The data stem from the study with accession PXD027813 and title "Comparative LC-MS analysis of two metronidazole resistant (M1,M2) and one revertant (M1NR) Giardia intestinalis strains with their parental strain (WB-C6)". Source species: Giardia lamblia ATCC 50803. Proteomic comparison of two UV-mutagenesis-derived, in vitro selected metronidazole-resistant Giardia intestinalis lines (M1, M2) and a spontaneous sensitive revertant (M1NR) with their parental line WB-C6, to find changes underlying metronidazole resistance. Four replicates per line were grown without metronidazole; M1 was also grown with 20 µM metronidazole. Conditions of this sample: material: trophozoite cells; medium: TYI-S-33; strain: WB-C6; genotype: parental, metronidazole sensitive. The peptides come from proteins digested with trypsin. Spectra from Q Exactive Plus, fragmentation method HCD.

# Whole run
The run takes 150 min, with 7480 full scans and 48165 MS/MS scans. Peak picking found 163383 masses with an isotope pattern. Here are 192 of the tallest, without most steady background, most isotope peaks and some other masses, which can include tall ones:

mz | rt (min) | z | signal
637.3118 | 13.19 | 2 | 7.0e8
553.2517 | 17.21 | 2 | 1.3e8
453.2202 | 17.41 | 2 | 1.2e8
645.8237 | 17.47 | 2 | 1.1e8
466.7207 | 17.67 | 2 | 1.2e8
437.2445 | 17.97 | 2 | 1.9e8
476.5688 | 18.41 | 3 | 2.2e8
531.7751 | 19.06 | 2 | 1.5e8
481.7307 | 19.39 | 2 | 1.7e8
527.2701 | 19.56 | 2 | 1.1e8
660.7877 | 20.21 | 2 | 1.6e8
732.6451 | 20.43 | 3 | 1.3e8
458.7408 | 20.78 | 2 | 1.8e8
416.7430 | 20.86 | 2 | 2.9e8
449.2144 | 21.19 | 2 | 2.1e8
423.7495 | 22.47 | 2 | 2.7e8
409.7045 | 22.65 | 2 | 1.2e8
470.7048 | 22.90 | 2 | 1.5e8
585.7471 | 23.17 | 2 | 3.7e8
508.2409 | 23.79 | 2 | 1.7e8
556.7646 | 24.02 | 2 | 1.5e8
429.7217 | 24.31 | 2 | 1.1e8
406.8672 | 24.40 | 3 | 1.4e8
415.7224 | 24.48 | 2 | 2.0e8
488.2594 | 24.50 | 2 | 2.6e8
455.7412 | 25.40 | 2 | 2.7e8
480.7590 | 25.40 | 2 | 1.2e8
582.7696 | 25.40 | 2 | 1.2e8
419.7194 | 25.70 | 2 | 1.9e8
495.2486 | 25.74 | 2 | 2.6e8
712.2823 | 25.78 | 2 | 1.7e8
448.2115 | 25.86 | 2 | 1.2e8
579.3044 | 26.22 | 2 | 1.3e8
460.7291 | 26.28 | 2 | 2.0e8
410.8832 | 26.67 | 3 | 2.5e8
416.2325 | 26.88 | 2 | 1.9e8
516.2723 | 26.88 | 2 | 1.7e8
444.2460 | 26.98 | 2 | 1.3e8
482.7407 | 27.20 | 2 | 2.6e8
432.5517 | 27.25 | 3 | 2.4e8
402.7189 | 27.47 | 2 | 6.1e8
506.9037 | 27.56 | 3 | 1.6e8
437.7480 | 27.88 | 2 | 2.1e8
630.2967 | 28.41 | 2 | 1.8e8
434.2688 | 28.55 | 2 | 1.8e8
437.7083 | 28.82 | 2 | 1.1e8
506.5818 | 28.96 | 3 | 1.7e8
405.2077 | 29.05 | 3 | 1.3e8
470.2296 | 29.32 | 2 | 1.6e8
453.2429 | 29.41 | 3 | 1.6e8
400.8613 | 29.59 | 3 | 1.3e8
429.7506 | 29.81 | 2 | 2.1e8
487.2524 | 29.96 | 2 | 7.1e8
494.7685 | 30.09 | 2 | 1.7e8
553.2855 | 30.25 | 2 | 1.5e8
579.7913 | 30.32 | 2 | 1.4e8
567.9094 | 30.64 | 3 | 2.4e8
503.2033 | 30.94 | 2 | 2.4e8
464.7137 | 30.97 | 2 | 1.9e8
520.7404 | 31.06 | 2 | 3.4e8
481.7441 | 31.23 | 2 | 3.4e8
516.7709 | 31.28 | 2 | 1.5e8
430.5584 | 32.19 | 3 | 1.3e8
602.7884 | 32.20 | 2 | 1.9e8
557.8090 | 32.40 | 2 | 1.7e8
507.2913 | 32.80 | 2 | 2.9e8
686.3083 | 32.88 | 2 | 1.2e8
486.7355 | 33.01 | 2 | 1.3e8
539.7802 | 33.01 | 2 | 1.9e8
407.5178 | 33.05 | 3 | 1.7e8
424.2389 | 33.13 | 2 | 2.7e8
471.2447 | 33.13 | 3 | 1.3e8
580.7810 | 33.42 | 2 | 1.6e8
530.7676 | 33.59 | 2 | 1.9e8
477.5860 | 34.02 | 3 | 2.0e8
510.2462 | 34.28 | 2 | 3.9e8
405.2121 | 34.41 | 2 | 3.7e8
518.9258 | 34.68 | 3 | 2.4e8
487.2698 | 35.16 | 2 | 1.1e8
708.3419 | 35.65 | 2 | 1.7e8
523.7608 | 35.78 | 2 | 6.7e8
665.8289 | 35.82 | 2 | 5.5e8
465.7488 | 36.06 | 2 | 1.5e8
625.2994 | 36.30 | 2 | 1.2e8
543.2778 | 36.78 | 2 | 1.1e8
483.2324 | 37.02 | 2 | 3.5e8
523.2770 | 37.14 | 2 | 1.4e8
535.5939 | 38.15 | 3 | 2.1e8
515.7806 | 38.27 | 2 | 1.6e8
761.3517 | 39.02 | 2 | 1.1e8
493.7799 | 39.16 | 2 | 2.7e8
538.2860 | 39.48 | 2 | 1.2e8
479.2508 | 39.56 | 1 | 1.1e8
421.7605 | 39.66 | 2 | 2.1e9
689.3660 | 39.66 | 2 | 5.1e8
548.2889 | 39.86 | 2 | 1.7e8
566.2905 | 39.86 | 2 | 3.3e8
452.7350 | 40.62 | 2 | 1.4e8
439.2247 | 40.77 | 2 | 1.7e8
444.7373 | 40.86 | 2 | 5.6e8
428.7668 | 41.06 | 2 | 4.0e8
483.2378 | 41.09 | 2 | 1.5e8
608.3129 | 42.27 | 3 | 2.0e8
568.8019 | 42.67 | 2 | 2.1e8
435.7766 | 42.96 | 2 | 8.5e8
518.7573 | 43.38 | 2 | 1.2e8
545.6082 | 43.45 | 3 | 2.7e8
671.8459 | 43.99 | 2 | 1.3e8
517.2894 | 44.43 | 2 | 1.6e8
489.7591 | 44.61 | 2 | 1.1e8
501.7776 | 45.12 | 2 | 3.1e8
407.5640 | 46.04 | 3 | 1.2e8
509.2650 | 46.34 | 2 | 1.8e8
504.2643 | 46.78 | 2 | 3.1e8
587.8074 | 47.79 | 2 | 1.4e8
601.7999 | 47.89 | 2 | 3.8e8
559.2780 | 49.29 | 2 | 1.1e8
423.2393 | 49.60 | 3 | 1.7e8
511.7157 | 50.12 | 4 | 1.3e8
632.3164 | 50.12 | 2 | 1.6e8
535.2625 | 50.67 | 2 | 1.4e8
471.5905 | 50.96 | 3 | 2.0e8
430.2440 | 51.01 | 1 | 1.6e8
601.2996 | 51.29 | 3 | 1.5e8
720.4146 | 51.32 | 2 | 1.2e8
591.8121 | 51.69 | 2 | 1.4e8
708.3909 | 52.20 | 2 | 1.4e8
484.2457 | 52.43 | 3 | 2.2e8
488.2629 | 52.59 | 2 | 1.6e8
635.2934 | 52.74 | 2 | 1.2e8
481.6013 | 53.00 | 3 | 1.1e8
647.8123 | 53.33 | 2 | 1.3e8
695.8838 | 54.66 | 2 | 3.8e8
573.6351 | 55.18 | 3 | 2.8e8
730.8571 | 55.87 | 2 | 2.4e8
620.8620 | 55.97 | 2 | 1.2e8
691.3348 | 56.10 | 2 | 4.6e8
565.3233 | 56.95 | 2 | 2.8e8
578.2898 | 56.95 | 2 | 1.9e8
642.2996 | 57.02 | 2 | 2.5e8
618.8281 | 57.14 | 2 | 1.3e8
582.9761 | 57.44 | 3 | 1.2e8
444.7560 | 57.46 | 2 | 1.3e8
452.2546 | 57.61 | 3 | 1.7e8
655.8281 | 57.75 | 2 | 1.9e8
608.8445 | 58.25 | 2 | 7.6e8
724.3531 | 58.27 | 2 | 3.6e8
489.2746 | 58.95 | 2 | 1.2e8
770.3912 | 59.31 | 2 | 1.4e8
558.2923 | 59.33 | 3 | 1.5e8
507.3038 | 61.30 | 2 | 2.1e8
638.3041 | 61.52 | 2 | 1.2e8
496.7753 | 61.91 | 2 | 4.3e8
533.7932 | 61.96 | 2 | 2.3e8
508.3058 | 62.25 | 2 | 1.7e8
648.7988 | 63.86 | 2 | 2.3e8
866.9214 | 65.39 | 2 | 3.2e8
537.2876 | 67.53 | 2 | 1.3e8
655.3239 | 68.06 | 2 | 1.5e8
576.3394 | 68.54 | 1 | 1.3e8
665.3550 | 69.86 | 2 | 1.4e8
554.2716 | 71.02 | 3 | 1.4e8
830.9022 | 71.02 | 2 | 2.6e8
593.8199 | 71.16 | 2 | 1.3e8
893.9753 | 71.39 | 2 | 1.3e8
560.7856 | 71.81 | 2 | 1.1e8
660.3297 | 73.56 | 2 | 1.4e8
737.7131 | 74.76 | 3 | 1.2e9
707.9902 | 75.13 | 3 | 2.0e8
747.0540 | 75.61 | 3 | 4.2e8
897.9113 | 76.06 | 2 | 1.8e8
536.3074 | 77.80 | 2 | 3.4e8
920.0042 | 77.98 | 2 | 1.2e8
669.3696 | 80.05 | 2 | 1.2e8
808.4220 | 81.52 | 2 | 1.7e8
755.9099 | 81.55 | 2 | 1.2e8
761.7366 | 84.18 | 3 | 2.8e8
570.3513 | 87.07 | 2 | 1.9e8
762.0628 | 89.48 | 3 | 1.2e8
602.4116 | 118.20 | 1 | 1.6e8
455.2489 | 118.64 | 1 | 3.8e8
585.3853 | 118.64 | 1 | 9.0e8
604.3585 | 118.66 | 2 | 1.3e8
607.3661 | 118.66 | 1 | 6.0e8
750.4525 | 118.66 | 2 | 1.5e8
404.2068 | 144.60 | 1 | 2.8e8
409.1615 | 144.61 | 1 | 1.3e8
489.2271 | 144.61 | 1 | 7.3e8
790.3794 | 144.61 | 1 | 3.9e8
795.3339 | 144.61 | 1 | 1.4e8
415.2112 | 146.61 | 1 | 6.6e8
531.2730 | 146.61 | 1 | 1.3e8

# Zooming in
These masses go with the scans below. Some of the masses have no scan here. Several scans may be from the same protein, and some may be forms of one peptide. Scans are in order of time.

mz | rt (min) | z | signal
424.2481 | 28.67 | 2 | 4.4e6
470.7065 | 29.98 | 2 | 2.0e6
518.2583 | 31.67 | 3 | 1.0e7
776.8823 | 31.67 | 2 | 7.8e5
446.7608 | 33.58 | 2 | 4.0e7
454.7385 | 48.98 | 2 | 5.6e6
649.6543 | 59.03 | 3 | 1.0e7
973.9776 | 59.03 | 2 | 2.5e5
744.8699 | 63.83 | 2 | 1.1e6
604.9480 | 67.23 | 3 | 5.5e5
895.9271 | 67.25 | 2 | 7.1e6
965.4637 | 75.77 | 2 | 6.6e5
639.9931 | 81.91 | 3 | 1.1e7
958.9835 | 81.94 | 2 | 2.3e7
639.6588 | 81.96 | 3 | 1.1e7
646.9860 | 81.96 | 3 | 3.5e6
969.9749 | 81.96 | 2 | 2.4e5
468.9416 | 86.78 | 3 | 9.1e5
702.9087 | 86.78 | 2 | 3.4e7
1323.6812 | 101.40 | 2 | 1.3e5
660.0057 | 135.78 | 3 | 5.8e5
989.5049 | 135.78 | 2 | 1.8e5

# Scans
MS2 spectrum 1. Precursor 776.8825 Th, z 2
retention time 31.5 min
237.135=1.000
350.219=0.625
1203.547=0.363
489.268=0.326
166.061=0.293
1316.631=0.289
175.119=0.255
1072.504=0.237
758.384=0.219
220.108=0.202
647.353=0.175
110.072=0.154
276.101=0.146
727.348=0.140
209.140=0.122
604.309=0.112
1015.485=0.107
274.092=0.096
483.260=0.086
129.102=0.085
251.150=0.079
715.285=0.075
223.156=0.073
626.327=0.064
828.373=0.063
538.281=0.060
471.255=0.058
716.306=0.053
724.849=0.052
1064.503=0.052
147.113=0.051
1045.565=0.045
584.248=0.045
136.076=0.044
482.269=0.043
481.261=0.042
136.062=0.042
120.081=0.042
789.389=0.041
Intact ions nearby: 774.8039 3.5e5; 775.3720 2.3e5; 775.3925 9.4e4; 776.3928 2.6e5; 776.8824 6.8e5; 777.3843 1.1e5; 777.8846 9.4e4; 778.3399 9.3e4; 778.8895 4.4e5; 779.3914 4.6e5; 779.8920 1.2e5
Annotated peaks: 147.113 [y1+]; 489.268 [y5+]; 626.327 [y6+]; 789.389 [y7+]; 1015.485 [y9+]; 1072.504 [y10+]; 1203.547 [y11+]; 1316.631 [y12+]; 727.348 [y13++]; 237.135 [b2+]; 350.219 [b3+]; 481.261 [b4+]; 538.281 [b5+]; 1064.503 [b9+]; 129.102 [y1-H2O+]; 471.255 [y5-H2O+]; 209.140 [a2+]; 223.156 [HI-CO internal]; 251.150 [HI internal]; 110.072 [immonium H]; 136.076 [immonium Y]
Leading candidate: VHIMGPEYHPGTSK
Reliability: confident
Other candidates: none

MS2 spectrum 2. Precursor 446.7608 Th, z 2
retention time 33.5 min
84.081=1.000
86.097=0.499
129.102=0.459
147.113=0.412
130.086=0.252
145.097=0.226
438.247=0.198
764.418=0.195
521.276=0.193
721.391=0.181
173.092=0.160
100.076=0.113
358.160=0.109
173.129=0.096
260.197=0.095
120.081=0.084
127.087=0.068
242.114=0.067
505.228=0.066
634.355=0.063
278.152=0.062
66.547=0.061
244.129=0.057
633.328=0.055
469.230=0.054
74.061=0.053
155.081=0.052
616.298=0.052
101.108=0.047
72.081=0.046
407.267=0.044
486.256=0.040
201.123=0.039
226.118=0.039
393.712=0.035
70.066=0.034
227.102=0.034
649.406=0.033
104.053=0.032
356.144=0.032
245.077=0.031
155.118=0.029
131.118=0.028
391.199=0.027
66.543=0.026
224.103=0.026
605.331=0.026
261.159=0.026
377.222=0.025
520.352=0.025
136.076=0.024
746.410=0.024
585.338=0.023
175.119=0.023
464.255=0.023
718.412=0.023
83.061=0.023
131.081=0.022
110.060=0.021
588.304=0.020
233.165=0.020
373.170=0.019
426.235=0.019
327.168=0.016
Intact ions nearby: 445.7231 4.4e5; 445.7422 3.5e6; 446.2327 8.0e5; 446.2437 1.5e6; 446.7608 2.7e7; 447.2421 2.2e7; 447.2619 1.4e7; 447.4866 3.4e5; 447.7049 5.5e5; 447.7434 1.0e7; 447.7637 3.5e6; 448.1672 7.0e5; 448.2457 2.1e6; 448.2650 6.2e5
Annotated peaks: 147.113 [y1+]; 260.197 [y2+]; 407.267 [y3+]; 520.352 [y4+]; 764.418 [y6+]; 244.129 [b2+]; 373.170 [b3+]; 486.256 [b4+]; 633.328 [b5+]; 746.410 [b6+]; 129.102 [y1-H2O+]; 130.086 [y1-NH3+]; 226.118 [b2-H2O+]; 227.102 [b2-NH3+]; 356.144 [b3-NH3+]; 469.230 [b4-NH3+]; 616.298 [b5-NH3+]; 101.108 [a1+]; 605.331 [a5+]; 718.412 [a6+]; 438.247 [prec-NH3++]; 358.160 [DEL internal]; 505.228 [DELF internal]; 84.081 [immonium K-NH3]; 86.097 [immonium L/I]; 120.081 [immonium F]
Leading candidate: KDELFIK
Reliability: confident
Other candidates: none

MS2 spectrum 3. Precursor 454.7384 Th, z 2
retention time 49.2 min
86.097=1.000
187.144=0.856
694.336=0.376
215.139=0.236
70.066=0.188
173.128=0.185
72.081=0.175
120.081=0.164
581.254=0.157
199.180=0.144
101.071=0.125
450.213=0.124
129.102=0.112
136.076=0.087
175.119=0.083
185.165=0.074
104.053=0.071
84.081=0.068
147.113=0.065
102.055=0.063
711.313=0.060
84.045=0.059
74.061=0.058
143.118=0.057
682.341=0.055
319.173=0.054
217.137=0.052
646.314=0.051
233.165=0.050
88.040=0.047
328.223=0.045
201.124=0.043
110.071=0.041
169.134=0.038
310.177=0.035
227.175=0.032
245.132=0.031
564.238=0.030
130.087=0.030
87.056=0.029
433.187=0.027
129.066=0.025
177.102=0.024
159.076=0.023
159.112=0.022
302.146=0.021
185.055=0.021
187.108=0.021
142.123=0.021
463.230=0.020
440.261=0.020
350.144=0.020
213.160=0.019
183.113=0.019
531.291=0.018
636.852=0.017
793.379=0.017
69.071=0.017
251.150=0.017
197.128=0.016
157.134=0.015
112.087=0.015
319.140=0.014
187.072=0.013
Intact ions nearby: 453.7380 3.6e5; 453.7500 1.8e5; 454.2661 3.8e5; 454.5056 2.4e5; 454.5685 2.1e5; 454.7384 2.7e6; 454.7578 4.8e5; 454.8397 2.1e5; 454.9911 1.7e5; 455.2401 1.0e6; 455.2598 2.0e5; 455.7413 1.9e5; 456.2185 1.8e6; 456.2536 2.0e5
Annotated peaks: 175.119 [y1+]; 319.173 [y3+]; 450.213 [y4+]; 581.254 [y5+]; 694.336 [y6+]; 215.139 [b2+]; 328.223 [b3+]; 302.146 [y3-NH3+]; 433.187 [y4-NH3+]; 197.128 [b2-H2O+]; 74.061 [a1+]; 187.144 [a2+]; 199.180 [IL-CO internal]; 217.137 [LM-CO internal]; 227.175 [IL internal]; 245.132 [LM internal]; 86.097 [immonium L/I]; 104.053 [immonium M]; 112.087 [immonium R-NH3]
Leading candidate: TILMMGSR
Reliability: confident
Other candidates: none

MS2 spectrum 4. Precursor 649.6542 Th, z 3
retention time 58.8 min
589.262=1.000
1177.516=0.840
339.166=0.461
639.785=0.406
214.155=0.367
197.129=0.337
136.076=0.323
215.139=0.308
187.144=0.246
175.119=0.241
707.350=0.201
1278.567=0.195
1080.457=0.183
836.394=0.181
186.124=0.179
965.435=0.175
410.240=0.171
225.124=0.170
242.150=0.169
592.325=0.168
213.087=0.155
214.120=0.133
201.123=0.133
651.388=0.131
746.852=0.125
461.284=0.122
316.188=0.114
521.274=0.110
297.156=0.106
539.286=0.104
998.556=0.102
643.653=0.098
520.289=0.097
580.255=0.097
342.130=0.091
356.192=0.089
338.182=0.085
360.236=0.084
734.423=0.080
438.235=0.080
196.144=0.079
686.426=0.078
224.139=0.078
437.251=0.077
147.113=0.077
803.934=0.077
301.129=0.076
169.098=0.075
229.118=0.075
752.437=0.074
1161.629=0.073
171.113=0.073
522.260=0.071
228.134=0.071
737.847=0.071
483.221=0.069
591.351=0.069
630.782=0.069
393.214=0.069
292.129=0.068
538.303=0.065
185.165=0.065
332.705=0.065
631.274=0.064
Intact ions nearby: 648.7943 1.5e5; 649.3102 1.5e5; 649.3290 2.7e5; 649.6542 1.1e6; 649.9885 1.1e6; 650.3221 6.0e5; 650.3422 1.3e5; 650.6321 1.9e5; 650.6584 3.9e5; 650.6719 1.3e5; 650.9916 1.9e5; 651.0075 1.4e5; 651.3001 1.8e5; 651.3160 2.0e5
Annotated peaks: 175.119 [y1+]; 360.236 [y3+]; 461.284 [y4+]; 592.325 [y5+]; 707.350 [y6+]; 836.394 [y7+]; 965.435 [y8+]; 483.221 [y8++]; 1080.457 [y9+]; 1177.516 [y10+]; 589.262 [y10++]; 1278.567 [y11+]; 639.785 [y11++]; 746.852 [y13++]; 242.150 [b2+]; 356.192 [b3+]; 580.255 [y10-H2O++]; 630.782 [y11-H2O++]; 631.274 [y11-NH3++]; 737.847 [y13-H2O++]; 224.139 [b2-H2O+]; 225.124 [b2-NH3+]; 338.182 [b3-H2O+]; 339.166 [b3-NH3+]; 437.251 [b4-H2O+]; 438.235 [b4-NH3+]; 538.303 [b5-H2O+]; 539.286 [b5-NH3+]; 651.388 [b6-H2O+]; 752.437 [b7-H2O+]; 214.155 [a2+]; 643.653 [prec-H2O+++]; 186.124 [GK internal]; 187.144 [TL-CO internal]; 197.129 [TL-H2O internal]; 201.123 [VT internal]; 213.087 [PD internal]; 214.120 [NV internal]; 215.139 [TL internal]; 228.134 [LN internal]; 316.188 [TLT internal]; 342.130 [PDE internal]
Leading candidate: QLNVTLTPDEEDMTGKR
Reliability: confident
Other candidates: none

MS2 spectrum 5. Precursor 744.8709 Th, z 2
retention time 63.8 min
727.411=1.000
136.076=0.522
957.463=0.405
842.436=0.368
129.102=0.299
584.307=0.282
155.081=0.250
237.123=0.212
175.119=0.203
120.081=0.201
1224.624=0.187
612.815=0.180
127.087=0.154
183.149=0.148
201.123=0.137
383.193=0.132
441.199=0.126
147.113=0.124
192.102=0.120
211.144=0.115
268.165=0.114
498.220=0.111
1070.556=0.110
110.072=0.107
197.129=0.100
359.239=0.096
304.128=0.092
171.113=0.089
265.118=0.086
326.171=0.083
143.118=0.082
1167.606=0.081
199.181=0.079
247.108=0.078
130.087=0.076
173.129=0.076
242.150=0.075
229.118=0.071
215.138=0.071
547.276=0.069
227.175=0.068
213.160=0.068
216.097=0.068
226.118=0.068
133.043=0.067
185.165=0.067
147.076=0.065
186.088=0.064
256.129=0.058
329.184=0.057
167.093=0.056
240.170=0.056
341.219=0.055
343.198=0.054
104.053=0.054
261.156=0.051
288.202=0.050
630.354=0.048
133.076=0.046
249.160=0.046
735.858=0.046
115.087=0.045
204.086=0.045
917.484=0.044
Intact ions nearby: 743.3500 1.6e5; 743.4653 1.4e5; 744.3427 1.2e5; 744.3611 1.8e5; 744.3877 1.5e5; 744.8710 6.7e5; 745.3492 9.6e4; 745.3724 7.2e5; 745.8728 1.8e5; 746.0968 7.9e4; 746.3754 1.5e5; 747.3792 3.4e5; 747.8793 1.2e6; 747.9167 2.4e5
Annotated peaks: 175.119 [y1+]; 288.202 [y2+]; 359.239 [y3+]; 630.354 [y6+]; 727.411 [y7+]; 842.436 [y8+]; 957.463 [y9+]; 1070.556 [y10+]; 1167.606 [y11+]; 584.307 [y11++]; 1224.624 [y12+]; 612.815 [y12++]; 265.118 [b2+]; 247.108 [b2-H2O+]; 304.128 [b3-H2O+]; 237.123 [a2+]; 735.858 [prec-H2O++]; 127.087 [GP-CO internal]; 155.081 [GP internal]; 183.149 [PL-CO internal]; 201.123 [LD-CO internal]; 211.144 [PL internal]; 229.118 [LD internal]; 256.129 [TGP internal]; 268.165 [GPL internal]; 326.171 [PLD internal]; 383.193 [GPLD internal]; 441.199 [PLDD internal]; 136.076 [immonium Y]
Leading candidate: YTGPLDDPAAEAIR
Reliability: confident
Other candidates: none

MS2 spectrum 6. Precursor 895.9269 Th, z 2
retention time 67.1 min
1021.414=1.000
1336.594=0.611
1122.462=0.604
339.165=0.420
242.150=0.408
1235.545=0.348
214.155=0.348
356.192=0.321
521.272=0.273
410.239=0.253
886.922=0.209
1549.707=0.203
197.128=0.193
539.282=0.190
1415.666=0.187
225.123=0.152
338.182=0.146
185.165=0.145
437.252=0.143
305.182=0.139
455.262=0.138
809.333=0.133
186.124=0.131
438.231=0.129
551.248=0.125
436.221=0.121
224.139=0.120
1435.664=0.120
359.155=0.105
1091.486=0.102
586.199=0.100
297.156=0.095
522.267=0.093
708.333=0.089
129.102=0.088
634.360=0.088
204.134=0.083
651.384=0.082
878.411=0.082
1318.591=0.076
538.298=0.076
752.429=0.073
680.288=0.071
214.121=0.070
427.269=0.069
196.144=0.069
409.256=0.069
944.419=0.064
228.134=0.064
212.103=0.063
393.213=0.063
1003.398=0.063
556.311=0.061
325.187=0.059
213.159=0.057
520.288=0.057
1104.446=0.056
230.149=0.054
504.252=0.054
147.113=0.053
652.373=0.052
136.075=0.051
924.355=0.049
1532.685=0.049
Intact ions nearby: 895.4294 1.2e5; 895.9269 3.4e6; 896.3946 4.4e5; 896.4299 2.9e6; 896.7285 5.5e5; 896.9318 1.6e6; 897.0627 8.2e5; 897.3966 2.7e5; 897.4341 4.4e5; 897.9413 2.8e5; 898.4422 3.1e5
Compared with scan 4, the neutral mass is about 156.10 Da lighter. Recurring here: scan 4's b2+ and b3+. Shifted by that mass: that scan's y3+ to 204.134 (y2+ here), y4+ to 305.182 (y3+ here), y5+ to 436.221 (y4+ here), y6+ to 551.248 (y5+ here), y7+ to 680.288 (y6+ here).
Annotated peaks: 147.113 [y1+]; 204.134 [y2+]; 305.182 [y3+]; 436.221 [y4+]; 551.248 [y5+]; 680.288 [y6+]; 809.333 [y7+]; 924.355 [y8+]; 1021.414 [y9+]; 1122.462 [y10+]; 1235.545 [y11+]; 1336.594 [y12+]; 1435.664 [y13+]; 1549.707 [y14+]; 242.150 [b2+]; 356.192 [b3+]; 455.262 [b4+]; 556.311 [b5+]; 129.102 [y1-H2O+]; 186.124 [y2-H2O+]; 1003.398 [y9-H2O+]; 1104.446 [y10-H2O+]; 1318.591 [y12-H2O+]; 1532.685 [y14-NH3+]; 224.139 [b2-H2O+]; 225.123 [b2-NH3+]; 338.182 [b3-H2O+]; 339.165 [b3-NH3+]; 437.252 [b4-H2O+]; 438.231 [b4-NH3+]; 538.298 [b5-H2O+]; 539.282 [b5-NH3+]; 651.384 [b6-H2O+]; 752.429 [b7-H2O+]; 214.155 [a2+]; 427.269 [a4+]; 886.922 [prec-H2O++]; 214.121 [NV internal]; 228.134 [LN internal]; 586.199 [PDEED internal]
Leading candidate: QLNVTLTPDEEDMTGK
Reliability: confident
Other candidates: none

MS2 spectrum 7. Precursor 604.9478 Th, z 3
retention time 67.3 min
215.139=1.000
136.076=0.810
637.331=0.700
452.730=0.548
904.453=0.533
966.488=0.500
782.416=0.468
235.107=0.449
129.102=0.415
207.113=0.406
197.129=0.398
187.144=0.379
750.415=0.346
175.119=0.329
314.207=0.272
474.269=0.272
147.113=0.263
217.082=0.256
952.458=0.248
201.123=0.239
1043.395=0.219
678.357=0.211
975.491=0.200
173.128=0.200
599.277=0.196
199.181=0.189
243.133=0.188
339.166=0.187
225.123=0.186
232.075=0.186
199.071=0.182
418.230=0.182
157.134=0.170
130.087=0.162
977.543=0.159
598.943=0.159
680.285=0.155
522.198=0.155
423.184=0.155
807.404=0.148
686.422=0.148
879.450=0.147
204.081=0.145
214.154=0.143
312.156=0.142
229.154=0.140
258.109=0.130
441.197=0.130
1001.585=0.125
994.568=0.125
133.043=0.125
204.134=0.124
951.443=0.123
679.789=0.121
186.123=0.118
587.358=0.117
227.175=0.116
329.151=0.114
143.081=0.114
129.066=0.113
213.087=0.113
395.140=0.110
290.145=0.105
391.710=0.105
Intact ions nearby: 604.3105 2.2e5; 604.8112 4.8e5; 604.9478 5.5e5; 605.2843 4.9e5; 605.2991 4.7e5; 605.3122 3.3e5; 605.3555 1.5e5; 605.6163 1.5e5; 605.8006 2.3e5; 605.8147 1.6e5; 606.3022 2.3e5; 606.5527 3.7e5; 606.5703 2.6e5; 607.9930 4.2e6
Annotated peaks: 147.113 [y1+]; 204.134 [y2+]; 680.285 [y6+]; 1043.395 [y9+]; 522.198 [y9++]; 679.789 [y12++]; 129.102 [y1-H2O+]; 130.087 [y1-NH3+]; 186.123 [y2-H2O+]; 225.123 [b2-NH3+]; 339.166 [b3-NH3+]; 214.154 [a2+]; 598.943 [prec-H2O+++]; 599.277 [prec-NH3+++]
Leading candidate: QLNVTLTPDEEDMTGK and a sodium ion in place of a proton (+21.982 Da), position not fixed by the fragments
Reliability: tentative
Other candidates: none

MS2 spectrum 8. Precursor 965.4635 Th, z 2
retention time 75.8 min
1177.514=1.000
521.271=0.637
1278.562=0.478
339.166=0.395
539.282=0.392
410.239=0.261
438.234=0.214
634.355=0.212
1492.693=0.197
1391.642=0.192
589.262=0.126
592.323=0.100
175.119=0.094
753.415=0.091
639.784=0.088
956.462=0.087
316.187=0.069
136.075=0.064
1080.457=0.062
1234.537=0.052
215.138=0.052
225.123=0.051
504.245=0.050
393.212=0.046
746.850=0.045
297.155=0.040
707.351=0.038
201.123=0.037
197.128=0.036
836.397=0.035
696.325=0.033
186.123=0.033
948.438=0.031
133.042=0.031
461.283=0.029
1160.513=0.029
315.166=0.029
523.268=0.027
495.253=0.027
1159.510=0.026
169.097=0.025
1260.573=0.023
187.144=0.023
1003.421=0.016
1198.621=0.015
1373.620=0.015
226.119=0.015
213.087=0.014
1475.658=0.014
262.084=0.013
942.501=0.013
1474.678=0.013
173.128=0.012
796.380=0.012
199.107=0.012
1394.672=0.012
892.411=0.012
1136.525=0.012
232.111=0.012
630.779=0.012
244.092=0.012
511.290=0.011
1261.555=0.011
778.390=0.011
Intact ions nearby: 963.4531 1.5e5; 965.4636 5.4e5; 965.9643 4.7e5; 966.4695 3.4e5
Relative to scan 4, this peptide measures about 17.03 Da lighter. Recurring here: scan 4's y6+, y7+, y9+, y10+, y10++, y11+, y11++ and y13++. Shifted by that mass: that scan's b2+ to 225.123, b3+ to 339.166.
Annotated peaks: 175.119 [y1+]; 461.283 [y4+]; 592.323 [y5+]; 707.351 [y6+]; 836.397 [y7+]; 1080.457 [y9+]; 1177.514 [y10+]; 589.262 [y10++]; 1278.562 [y11+]; 639.784 [y11++]; 1391.642 [y12+]; 696.325 [y12++]; 1492.693 [y13+]; 746.850 [y13++]; 796.380 [y14++]; 225.123 [b2+]; 339.166 [b3+]; 438.234 [b4+]; 539.282 [b5+]; 753.415 [b7+]; 1159.510 [y10-H2O+]; 630.779 [y11-H2O++]; 1474.678 [y13-H2O+]; 1475.658 [y13-NH3+]; 521.271 [b5-H2O+]; 634.355 [b6-H2O+]; 197.128 [a2+]; 410.239 [a4+]; 511.290 [a5+]; 956.462 [prec-H2O++]; 173.128 [VT-CO internal]; 186.123 [GK internal]; 187.144 [TL-CO internal]; 199.107 [TP internal]; 201.123 [VT internal]; 213.087 [PD internal]; 215.138 [TL internal]; 297.155 [NVT-H2O internal]; 315.166 [NVT internal]; 316.187 [TLT internal]; 1160.513 [y10-H2O+ iso1]
Leading candidate: [Gln->pyro-Glu]-QLNVTLTPDEEDMTGKR
Reliability: confident
Other candidates: none

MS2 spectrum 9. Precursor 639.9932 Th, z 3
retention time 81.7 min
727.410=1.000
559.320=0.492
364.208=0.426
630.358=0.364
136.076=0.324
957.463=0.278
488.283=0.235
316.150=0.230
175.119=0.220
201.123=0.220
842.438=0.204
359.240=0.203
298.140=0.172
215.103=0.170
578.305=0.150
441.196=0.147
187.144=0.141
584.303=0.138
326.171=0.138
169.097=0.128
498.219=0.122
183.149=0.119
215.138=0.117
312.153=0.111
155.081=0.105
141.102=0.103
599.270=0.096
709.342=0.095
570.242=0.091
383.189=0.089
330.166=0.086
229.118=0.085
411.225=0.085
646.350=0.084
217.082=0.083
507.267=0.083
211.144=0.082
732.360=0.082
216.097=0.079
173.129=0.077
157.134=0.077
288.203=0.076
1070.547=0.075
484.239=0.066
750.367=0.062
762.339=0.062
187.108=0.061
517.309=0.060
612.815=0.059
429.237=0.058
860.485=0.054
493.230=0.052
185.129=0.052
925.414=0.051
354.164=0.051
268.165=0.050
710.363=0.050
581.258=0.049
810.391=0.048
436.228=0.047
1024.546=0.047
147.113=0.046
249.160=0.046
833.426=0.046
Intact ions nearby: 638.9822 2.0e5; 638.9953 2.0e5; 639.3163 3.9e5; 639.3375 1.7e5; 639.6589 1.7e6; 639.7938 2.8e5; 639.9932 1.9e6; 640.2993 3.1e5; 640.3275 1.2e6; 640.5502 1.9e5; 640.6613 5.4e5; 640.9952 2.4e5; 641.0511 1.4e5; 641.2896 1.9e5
Annotated peaks: 175.119 [y1+]; 288.203 [y2+]; 359.240 [y3+]; 488.283 [y4+]; 559.320 [y5+]; 630.358 [y6+]; 727.410 [y7+]; 364.208 [y7++]; 842.438 [y8+]; 957.463 [y9+]; 1070.547 [y10+]; 584.303 [y11++]; 612.815 [y12++]; 215.103 [b2+]; 316.150 [b3+]; 429.237 [b4+]; 750.367 [b7+]; 298.140 [b3-H2O+]; 411.225 [b4-H2O+]; 732.360 [b7-H2O+]; 187.108 [a2+]; 141.102 [PA-CO internal]; 155.081 [GP internal]; 157.134 [AI-CO internal]; 169.097 [PA internal]; 183.149 [PL-CO internal]; 185.129 [AI internal]; 187.144 [TL-CO internal]; 201.123 [LD-CO internal]; 211.144 [PL internal]; 215.138 [TL internal]; 217.082 [DT internal]; 229.118 [LD internal]; 268.165 [GPL internal]; 312.153 [DTL-H2O internal]; 326.171 [PLD internal]; 330.166 [DTL internal]; 383.189 [GPLD internal]; 441.196 [PLDD internal]; 493.230 [DTLY internal]; 136.076 [immonium Y]
Leading candidate: VDTLYTGPLDDPAAEAIR isolated at M+1
Reliability: confident
Other candidates: none

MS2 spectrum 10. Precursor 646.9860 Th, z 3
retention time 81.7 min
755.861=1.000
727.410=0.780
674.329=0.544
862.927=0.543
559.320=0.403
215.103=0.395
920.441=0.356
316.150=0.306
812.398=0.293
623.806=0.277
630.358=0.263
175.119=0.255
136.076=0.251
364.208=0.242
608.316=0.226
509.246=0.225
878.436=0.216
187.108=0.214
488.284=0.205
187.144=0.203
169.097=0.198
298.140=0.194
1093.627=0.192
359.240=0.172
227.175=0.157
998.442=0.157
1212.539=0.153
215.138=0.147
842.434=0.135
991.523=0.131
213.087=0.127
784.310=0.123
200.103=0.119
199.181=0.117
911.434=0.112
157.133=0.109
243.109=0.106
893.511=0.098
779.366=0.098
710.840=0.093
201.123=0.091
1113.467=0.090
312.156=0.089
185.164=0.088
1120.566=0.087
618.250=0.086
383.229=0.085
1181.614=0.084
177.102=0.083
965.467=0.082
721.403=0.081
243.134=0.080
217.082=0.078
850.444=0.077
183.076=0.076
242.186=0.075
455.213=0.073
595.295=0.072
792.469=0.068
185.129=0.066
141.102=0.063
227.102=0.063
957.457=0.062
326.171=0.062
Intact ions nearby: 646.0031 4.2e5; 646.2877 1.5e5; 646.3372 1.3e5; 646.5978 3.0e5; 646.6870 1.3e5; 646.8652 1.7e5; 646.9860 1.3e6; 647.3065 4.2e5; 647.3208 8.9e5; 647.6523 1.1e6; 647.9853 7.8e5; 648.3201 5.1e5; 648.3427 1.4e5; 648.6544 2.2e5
Compared with scan 5, the neutral mass is about 450.21 Da heavier. The peaks in common include that scan's y1+, y3+, y6+, y7+ and y8+.
Annotated peaks: 175.119 [y1+]; 359.240 [y3+]; 488.284 [y4+]; 559.320 [y5+]; 630.358 [y6+]; 727.410 [y7+]; 364.208 [y7++]; 842.434 [y8+]; 595.295 [y11++]; 623.806 [y12++]; 674.329 [y13++]; 755.861 [y14++]; 812.398 [y15++]; 862.927 [y16++]; 920.441 [y17++]; 215.103 [b2+]; 316.150 [b3+]; 1212.539 [b11+]; 911.434 [y17-H2O++]; 298.140 [b3-H2O+]; 187.108 [a2+]; 141.102 [PA-CO internal]; 157.133 [AI-CO internal]; 169.097 [PA internal]; 185.129 [AI internal]; 187.144 [TL-CO internal]; 213.087 [DP internal]; 215.138 [TL internal]; 217.082 [DT internal]; 136.076 [immonium Y]
Leading candidate: VDTLYTGPLDDPAAEAIR and a sodium ion in place of a proton (+21.982 Da), position not fixed by the fragments
Reliability: fairly confident
Other candidates: none

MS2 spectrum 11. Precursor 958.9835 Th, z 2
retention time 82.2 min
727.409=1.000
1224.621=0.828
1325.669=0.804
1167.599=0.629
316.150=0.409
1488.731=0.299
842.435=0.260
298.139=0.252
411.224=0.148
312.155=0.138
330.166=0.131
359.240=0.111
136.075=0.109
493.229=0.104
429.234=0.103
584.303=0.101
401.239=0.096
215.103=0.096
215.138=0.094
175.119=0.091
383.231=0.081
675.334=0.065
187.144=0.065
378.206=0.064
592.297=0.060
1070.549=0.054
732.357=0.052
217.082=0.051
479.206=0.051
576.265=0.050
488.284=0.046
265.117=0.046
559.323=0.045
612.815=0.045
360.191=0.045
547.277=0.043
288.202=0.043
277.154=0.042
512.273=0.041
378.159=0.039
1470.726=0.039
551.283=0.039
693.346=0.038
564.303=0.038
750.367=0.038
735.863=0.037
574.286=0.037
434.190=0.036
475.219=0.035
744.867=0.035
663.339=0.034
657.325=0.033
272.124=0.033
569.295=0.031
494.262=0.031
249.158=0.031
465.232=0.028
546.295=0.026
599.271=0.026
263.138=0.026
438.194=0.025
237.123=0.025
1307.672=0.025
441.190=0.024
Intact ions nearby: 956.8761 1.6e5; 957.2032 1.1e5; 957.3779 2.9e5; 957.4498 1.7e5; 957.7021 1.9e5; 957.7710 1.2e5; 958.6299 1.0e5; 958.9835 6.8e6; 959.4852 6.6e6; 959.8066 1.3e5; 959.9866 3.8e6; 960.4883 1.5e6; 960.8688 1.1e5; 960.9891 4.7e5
Against scan 10, this peptide measures about 21.98 Da lighter. The peaks in common include scan 10's b2+, b3+, y1+, y3+, y4+, y5+, y7+ and y8+. Moved by the same mass, divided by the ion's charge: that scan's y11++ to 584.303, y12++ to 612.815, y13++ to 663.339, y14++ to 744.867.
Annotated peaks: 175.119 [y1+]; 288.202 [y2+]; 359.240 [y3+]; 488.284 [y4+]; 559.323 [y5+]; 727.409 [y7+]; 842.435 [y8+]; 1070.549 [y10+]; 1167.599 [y11+]; 584.303 [y11++]; 1224.621 [y12+]; 612.815 [y12++]; 1325.669 [y13+]; 663.339 [y13++]; 1488.731 [y14+]; 744.867 [y14++]; 215.103 [b2+]; 316.150 [b3+]; 429.234 [b4+]; 592.297 [b5+]; 693.346 [b6+]; 750.367 [b7+]; 1470.726 [y14-H2O+]; 735.863 [y14-H2O++]; 298.139 [b3-H2O+]; 411.224 [b4-H2O+]; 574.286 [b5-H2O+]; 675.334 [b6-H2O+]; 732.357 [b7-H2O+]; 401.239 [a4+]; 564.303 [a5+]; 187.144 [TL-CO internal]; 215.138 [TL internal]; 217.082 [DT internal]; 237.123 [YT-CO internal]; 249.158 [LY-CO internal]; 265.117 [YT internal]; 272.124 [AAE internal]; 277.154 [LY internal]; 312.155 [DTL-H2O internal]; 330.166 [DTL internal]; 493.229 [DTLY internal]; 136.075 [immonium Y]
Leading candidate: VDTLYTGPLDDPAAEAIR
Reliability: confident
Other candidates: none

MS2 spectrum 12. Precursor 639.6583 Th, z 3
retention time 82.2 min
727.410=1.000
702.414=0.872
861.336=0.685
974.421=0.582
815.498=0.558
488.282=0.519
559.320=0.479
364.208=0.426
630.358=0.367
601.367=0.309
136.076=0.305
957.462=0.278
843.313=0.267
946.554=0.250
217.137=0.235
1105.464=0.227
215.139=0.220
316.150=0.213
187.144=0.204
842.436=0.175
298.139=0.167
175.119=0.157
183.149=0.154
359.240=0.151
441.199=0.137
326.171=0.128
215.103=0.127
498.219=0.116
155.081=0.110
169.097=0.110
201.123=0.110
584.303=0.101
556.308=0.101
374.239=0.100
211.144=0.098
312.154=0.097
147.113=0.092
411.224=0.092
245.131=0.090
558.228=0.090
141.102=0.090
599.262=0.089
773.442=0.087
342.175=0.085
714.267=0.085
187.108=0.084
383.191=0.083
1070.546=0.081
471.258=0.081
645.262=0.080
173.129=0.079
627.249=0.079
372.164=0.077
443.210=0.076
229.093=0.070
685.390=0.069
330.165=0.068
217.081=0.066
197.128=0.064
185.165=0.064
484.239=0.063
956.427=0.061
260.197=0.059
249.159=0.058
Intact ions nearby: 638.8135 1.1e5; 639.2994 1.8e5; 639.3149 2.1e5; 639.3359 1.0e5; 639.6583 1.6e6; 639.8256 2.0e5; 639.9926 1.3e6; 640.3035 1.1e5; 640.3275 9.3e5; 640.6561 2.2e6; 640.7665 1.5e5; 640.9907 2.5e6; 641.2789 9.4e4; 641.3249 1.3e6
The same neutral mass as scan 11, at another charge and at about the same time. Shared peaks include scan 11's y1+, y3+, y4+, y5+, y7+, y8+, y10+ and y11++.
Annotated peaks: 175.119 [y1+]; 359.240 [y3+]; 488.282 [y4+]; 559.320 [y5+]; 630.358 [y6+]; 727.410 [y7+]; 364.208 [y7++]; 842.436 [y8+]; 957.462 [y9+]; 1070.546 [y10+]; 584.303 [y11++]; 215.103 [b2+]; 316.150 [b3+]; 471.258 [y4-NH3+]; 298.139 [b3-H2O+]; 411.224 [b4-H2O+]; 187.108 [a2+]; 312.154 [DTL-H2O internal]; 326.171 [PLD internal]; 330.165 [DTL internal]; 383.191 [GPLD internal]; 441.199 [PLDD internal]; 136.076 [immonium Y]
Leading candidate: VDTLYTGPLDDPAAEAIR
Reliability: confident
Other candidates: none

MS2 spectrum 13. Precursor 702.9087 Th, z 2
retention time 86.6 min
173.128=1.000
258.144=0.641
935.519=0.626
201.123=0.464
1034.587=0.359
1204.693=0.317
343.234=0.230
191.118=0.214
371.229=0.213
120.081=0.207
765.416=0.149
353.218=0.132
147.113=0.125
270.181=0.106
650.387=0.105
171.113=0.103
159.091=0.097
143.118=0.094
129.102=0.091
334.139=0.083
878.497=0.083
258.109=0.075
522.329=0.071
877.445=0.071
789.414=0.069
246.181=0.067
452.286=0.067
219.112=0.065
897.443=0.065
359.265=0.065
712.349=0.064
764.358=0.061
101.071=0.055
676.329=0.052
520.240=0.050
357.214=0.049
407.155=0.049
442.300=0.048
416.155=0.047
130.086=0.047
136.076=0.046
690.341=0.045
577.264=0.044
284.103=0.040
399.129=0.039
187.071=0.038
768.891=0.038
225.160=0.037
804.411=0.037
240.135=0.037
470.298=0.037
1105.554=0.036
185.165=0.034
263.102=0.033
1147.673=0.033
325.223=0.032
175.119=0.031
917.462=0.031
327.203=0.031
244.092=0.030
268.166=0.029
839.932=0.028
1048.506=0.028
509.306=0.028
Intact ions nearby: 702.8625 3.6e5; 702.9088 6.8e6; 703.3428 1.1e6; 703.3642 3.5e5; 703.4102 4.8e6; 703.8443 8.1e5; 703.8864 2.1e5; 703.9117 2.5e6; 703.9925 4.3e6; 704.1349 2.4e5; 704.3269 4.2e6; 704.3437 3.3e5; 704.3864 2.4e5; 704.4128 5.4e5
Annotated peaks: 147.113 [y1+]; 246.181 [y2+]; 359.265 [y3+]; 522.329 [y4+]; 650.387 [y5+]; 765.416 [y6+]; 878.497 [y7+]; 935.519 [y8+]; 1034.587 [y9+]; 1147.673 [y10+]; 1204.693 [y11+]; 201.123 [b2+]; 258.144 [b3+]; 371.229 [b4+]; 470.298 [b5+]; 129.102 [y1-H2O+]; 130.086 [y1-NH3+]; 240.135 [b3-H2O+]; 353.218 [b4-H2O+]; 452.286 [b5-H2O+]; 509.306 [b6-H2O+]; 173.128 [a2+]; 343.234 [a4+]; 442.300 [a5+]; 143.118 [GL-CO internal]; 171.113 [GL internal]; 244.092 [DQ internal]; 270.181 [VGL internal]; 327.203 [GLVG internal]; 407.155 [DQY internal]; 520.240 [IDQY internal]; 101.071 [immonium Q]; 136.076 [immonium Y]
Leading candidate: TVGLVGIDQYLVK
Reliability: confident
Other candidates: none

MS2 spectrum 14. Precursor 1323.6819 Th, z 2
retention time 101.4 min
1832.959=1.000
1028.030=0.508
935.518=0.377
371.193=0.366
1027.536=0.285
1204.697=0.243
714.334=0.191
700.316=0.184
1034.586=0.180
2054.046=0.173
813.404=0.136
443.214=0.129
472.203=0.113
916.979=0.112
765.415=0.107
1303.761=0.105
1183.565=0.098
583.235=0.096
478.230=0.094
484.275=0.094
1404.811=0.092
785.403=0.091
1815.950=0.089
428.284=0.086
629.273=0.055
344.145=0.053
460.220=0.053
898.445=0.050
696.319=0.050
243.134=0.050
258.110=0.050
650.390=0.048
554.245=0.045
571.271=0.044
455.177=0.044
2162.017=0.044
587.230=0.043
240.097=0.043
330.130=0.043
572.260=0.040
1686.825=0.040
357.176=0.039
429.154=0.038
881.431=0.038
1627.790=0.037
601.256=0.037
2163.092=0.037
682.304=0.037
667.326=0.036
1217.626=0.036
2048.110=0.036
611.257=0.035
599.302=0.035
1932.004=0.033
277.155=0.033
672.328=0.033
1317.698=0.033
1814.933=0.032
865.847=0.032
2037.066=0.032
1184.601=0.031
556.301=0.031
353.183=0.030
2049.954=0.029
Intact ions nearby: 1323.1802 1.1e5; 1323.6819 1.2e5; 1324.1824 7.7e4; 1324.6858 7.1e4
Annotated peaks: 650.390 [y5+]; 765.415 [y6+]; 935.518 [y8+]; 1034.586 [y9+]; 1204.697 [y11+]; 1303.761 [y12+]; 1404.811 [y13+]; 1832.959 [y17+]; 916.979 [y17++]; 1932.004 [y18+]; 243.134 [b2+]; 371.193 [b3+]; 484.275 [b4+]; 599.302 [b5+]; 714.334 [b6+]; 813.404 [b7+]; 1814.933 [y17-H2O+]; 1815.950 [y17-NH3+]; 353.183 [b3-H2O+]; 696.319 [b6-H2O+]; 785.403 [a7+]; 240.097 [EQ-H2O internal]; 258.110 [EQ internal]; 277.155 [YL internal]; 330.130 [DDV internal]; 344.145 [IDD internal]; 357.176 [QID internal]; 429.154 [PC[Carbamidomethyl]GN internal]; 443.214 [IDDV internal]; 472.203 [QIDD internal]; 629.273 [PC[Carbamidomethyl]GNTV internal]
Leading candidate: IEQIDDVPC[Carbamidomethyl]GNTVGLVGIDQYLVK isolated at M+1
Reliability: confident
Other candidates: none

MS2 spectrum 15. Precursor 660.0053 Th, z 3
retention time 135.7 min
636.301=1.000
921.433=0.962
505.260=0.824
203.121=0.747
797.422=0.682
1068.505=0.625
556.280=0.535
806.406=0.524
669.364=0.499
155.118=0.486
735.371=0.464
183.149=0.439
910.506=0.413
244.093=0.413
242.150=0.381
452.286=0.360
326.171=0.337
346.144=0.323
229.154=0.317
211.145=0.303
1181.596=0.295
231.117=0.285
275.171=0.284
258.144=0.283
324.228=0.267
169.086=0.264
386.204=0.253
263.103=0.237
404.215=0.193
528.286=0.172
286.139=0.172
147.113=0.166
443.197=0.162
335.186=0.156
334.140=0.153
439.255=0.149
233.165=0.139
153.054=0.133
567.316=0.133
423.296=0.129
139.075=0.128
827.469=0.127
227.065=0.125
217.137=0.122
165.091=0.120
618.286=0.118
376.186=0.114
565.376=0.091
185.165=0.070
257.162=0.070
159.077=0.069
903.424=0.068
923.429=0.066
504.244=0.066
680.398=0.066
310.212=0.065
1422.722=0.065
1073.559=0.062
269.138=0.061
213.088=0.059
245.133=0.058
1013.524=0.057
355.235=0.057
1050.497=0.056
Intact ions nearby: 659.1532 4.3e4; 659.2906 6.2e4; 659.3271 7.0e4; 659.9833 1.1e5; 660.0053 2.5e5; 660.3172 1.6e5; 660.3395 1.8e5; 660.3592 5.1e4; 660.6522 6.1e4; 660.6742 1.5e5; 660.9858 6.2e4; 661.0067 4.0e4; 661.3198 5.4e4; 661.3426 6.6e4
Annotated peaks: 147.113 [y1+]; 275.171 [y2+]; 404.215 [y3+]; 505.260 [y4+]; 636.301 [y5+]; 735.371 [y6+]; 806.406 [y7+]; 921.433 [y8+]; 1068.505 [y9+]; 1181.596 [y10+]; 1422.722 [y12+]; 231.117 [b2+]; 346.144 [b3+]; 443.197 [b4+]; 556.280 [b5+]; 669.364 [b6+]; 797.422 [b7+]; 910.506 [b8+]; 257.162 [y2-H2O+]; 258.144 [y2-NH3+]; 386.204 [y3-H2O+]; 618.286 [y5-H2O+]; 903.424 [y8-H2O+]; 1050.497 [y9-H2O+]; 203.121 [a2+]; 528.286 [a5+]; 183.149 [PI-CO internal]; 211.145 [PI internal]; 213.088 [DP internal]; 242.150 [LQ internal]; 263.103 [FD internal]; 286.139 [DAV internal]; 324.228 [PIL internal]; 326.171 [DPI internal]; 334.140 [FDA internal]; 355.235 [ILQ internal]; 376.186 [LFD internal]; 439.255 [DPIL internal]; 452.286 [PILQ internal]; 504.244 [QLFD internal]
Leading candidate: VMDPILQLFDAVMTEQK
Reliability: confident
Other candidates: none

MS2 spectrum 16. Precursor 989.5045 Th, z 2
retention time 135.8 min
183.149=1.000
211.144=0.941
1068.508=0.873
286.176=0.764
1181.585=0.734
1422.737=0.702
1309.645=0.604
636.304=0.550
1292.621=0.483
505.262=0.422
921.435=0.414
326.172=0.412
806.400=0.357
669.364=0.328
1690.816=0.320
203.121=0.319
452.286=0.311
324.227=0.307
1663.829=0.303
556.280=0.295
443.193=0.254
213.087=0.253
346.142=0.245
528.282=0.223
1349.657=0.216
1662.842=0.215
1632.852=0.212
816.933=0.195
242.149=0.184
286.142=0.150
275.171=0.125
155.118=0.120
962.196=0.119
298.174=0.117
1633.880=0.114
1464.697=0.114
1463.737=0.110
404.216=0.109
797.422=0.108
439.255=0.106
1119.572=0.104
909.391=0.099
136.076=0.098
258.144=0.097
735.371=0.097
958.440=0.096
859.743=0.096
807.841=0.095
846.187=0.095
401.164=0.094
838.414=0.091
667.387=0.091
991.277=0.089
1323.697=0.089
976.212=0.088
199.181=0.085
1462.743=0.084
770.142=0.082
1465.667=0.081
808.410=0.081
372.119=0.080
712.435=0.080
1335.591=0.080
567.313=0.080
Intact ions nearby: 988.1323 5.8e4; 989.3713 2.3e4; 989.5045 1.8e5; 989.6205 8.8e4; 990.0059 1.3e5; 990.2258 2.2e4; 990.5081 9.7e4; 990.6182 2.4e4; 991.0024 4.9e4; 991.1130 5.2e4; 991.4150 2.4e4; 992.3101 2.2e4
The same neutral mass as scan 15, in a different charge state and at about the same time. Recurring here: that scan's y4+, y5+, y6+, y7+, y8+, y9+, y10+ and y12+.
Annotated peaks: 275.171 [y2+]; 404.216 [y3+]; 505.262 [y4+]; 636.304 [y5+]; 735.371 [y6+]; 806.400 [y7+]; 921.435 [y8+]; 1068.508 [y9+]; 1181.585 [y10+]; 1309.645 [y11+]; 1422.737 [y12+]; 1632.852 [y14+]; 816.933 [y14++]; 346.142 [b3+]; 443.193 [b4+]; 556.280 [b5+]; 669.364 [b6+]; 797.422 [b7+]; 258.144 [y2-NH3+]; 1292.621 [y11-NH3+]; 203.121 [a2+]; 528.282 [a5+]; 183.149 [PI-CO internal]; 211.144 [PI internal]; 213.087 [DP internal]; 242.149 [LQ internal]; 324.227 [PIL internal]; 326.172 [DPI internal]; 439.255 [DPIL internal]; 452.286 [PILQ internal]; 712.435 [PILQLF internal]
Leading candidate: VMDPILQLFDAVMTEQK
Reliability: confident
Other candidates: none

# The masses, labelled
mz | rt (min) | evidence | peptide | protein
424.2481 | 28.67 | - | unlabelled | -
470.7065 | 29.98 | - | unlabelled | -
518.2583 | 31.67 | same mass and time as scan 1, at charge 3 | VHIMGPEYHPGTSK | Elongation factor 2 (A8BU59)
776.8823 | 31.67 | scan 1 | VHIMGPEYHPGTSK | Elongation factor 2 (A8BU59)
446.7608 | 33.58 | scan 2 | KDELFIK | Elongation factor 2 (A8BU59)
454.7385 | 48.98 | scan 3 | TILMMGSR | Elongation factor 2 (A8BU59)
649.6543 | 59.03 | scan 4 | QLNVTLTPDEEDMTGKR | Elongation factor 2 (A8BU59)
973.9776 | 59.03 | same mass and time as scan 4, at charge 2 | QLNVTLTPDEEDMTGKR | Elongation factor 2 (A8BU59)
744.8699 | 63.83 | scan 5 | YTGPLDDPAAEAIR | Elongation factor 2 (A8BU59)
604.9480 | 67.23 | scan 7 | QLNVTLTPDEEDMTGK + a sodium ion in place of a proton (+21.982 Da) (site open) (only a guess) | Elongation factor 2 (A8BU59), if the peptide is right
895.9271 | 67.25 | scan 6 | QLNVTLTPDEEDMTGK | Elongation factor 2 (A8BU59)
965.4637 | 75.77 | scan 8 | [Gln->pyro-Glu]-QLNVTLTPDEEDMTGKR | Elongation factor 2 (A8BU59)
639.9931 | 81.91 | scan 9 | VDTLYTGPLDDPAAEAIR isolated at M+1 | Elongation factor 2 (A8BU59)
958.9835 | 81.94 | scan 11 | VDTLYTGPLDDPAAEAIR | Elongation factor 2 (A8BU59)
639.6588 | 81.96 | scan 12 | VDTLYTGPLDDPAAEAIR | Elongation factor 2 (A8BU59)
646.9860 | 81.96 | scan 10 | VDTLYTGPLDDPAAEAIR with a sodium ion in place of a proton (+21.982 Da); the site is not settled | Elongation factor 2 (A8BU59)
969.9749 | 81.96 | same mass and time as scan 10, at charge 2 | VDTLYTGPLDDPAAEAIR with a sodium ion in place of a proton (+21.982 Da) (unlocalised) | Elongation factor 2 (A8BU59)
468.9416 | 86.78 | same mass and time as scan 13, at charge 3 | TVGLVGIDQYLVK | Elongation factor 2 (A8BU59)
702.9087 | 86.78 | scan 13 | TVGLVGIDQYLVK | Elongation factor 2 (A8BU59)
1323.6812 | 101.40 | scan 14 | IEQIDDVPC[Carbamidomethyl]GNTVGLVGIDQYLVK isolated at M+1 | Elongation factor 2 (A8BU59)
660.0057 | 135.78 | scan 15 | VMDPILQLFDAVMTEQK | Elongation factor 2 (A8BU59)
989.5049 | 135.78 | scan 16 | VMDPILQLFDAVMTEQK | Elongation factor 2 (A8BU59)

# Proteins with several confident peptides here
- Scans 1, 2, 3, 4, 5, 6, 8, 9, 10, 11, 12, 13, 14, 15 and 16: 10 peptides of Elongation factor 2 (GL50803_0017570, A8BU59). These scans cover residues 325-341, 350-366, 401-418, 459-479 and 484-515 of its 898 residues. Scan 7 may belong here too.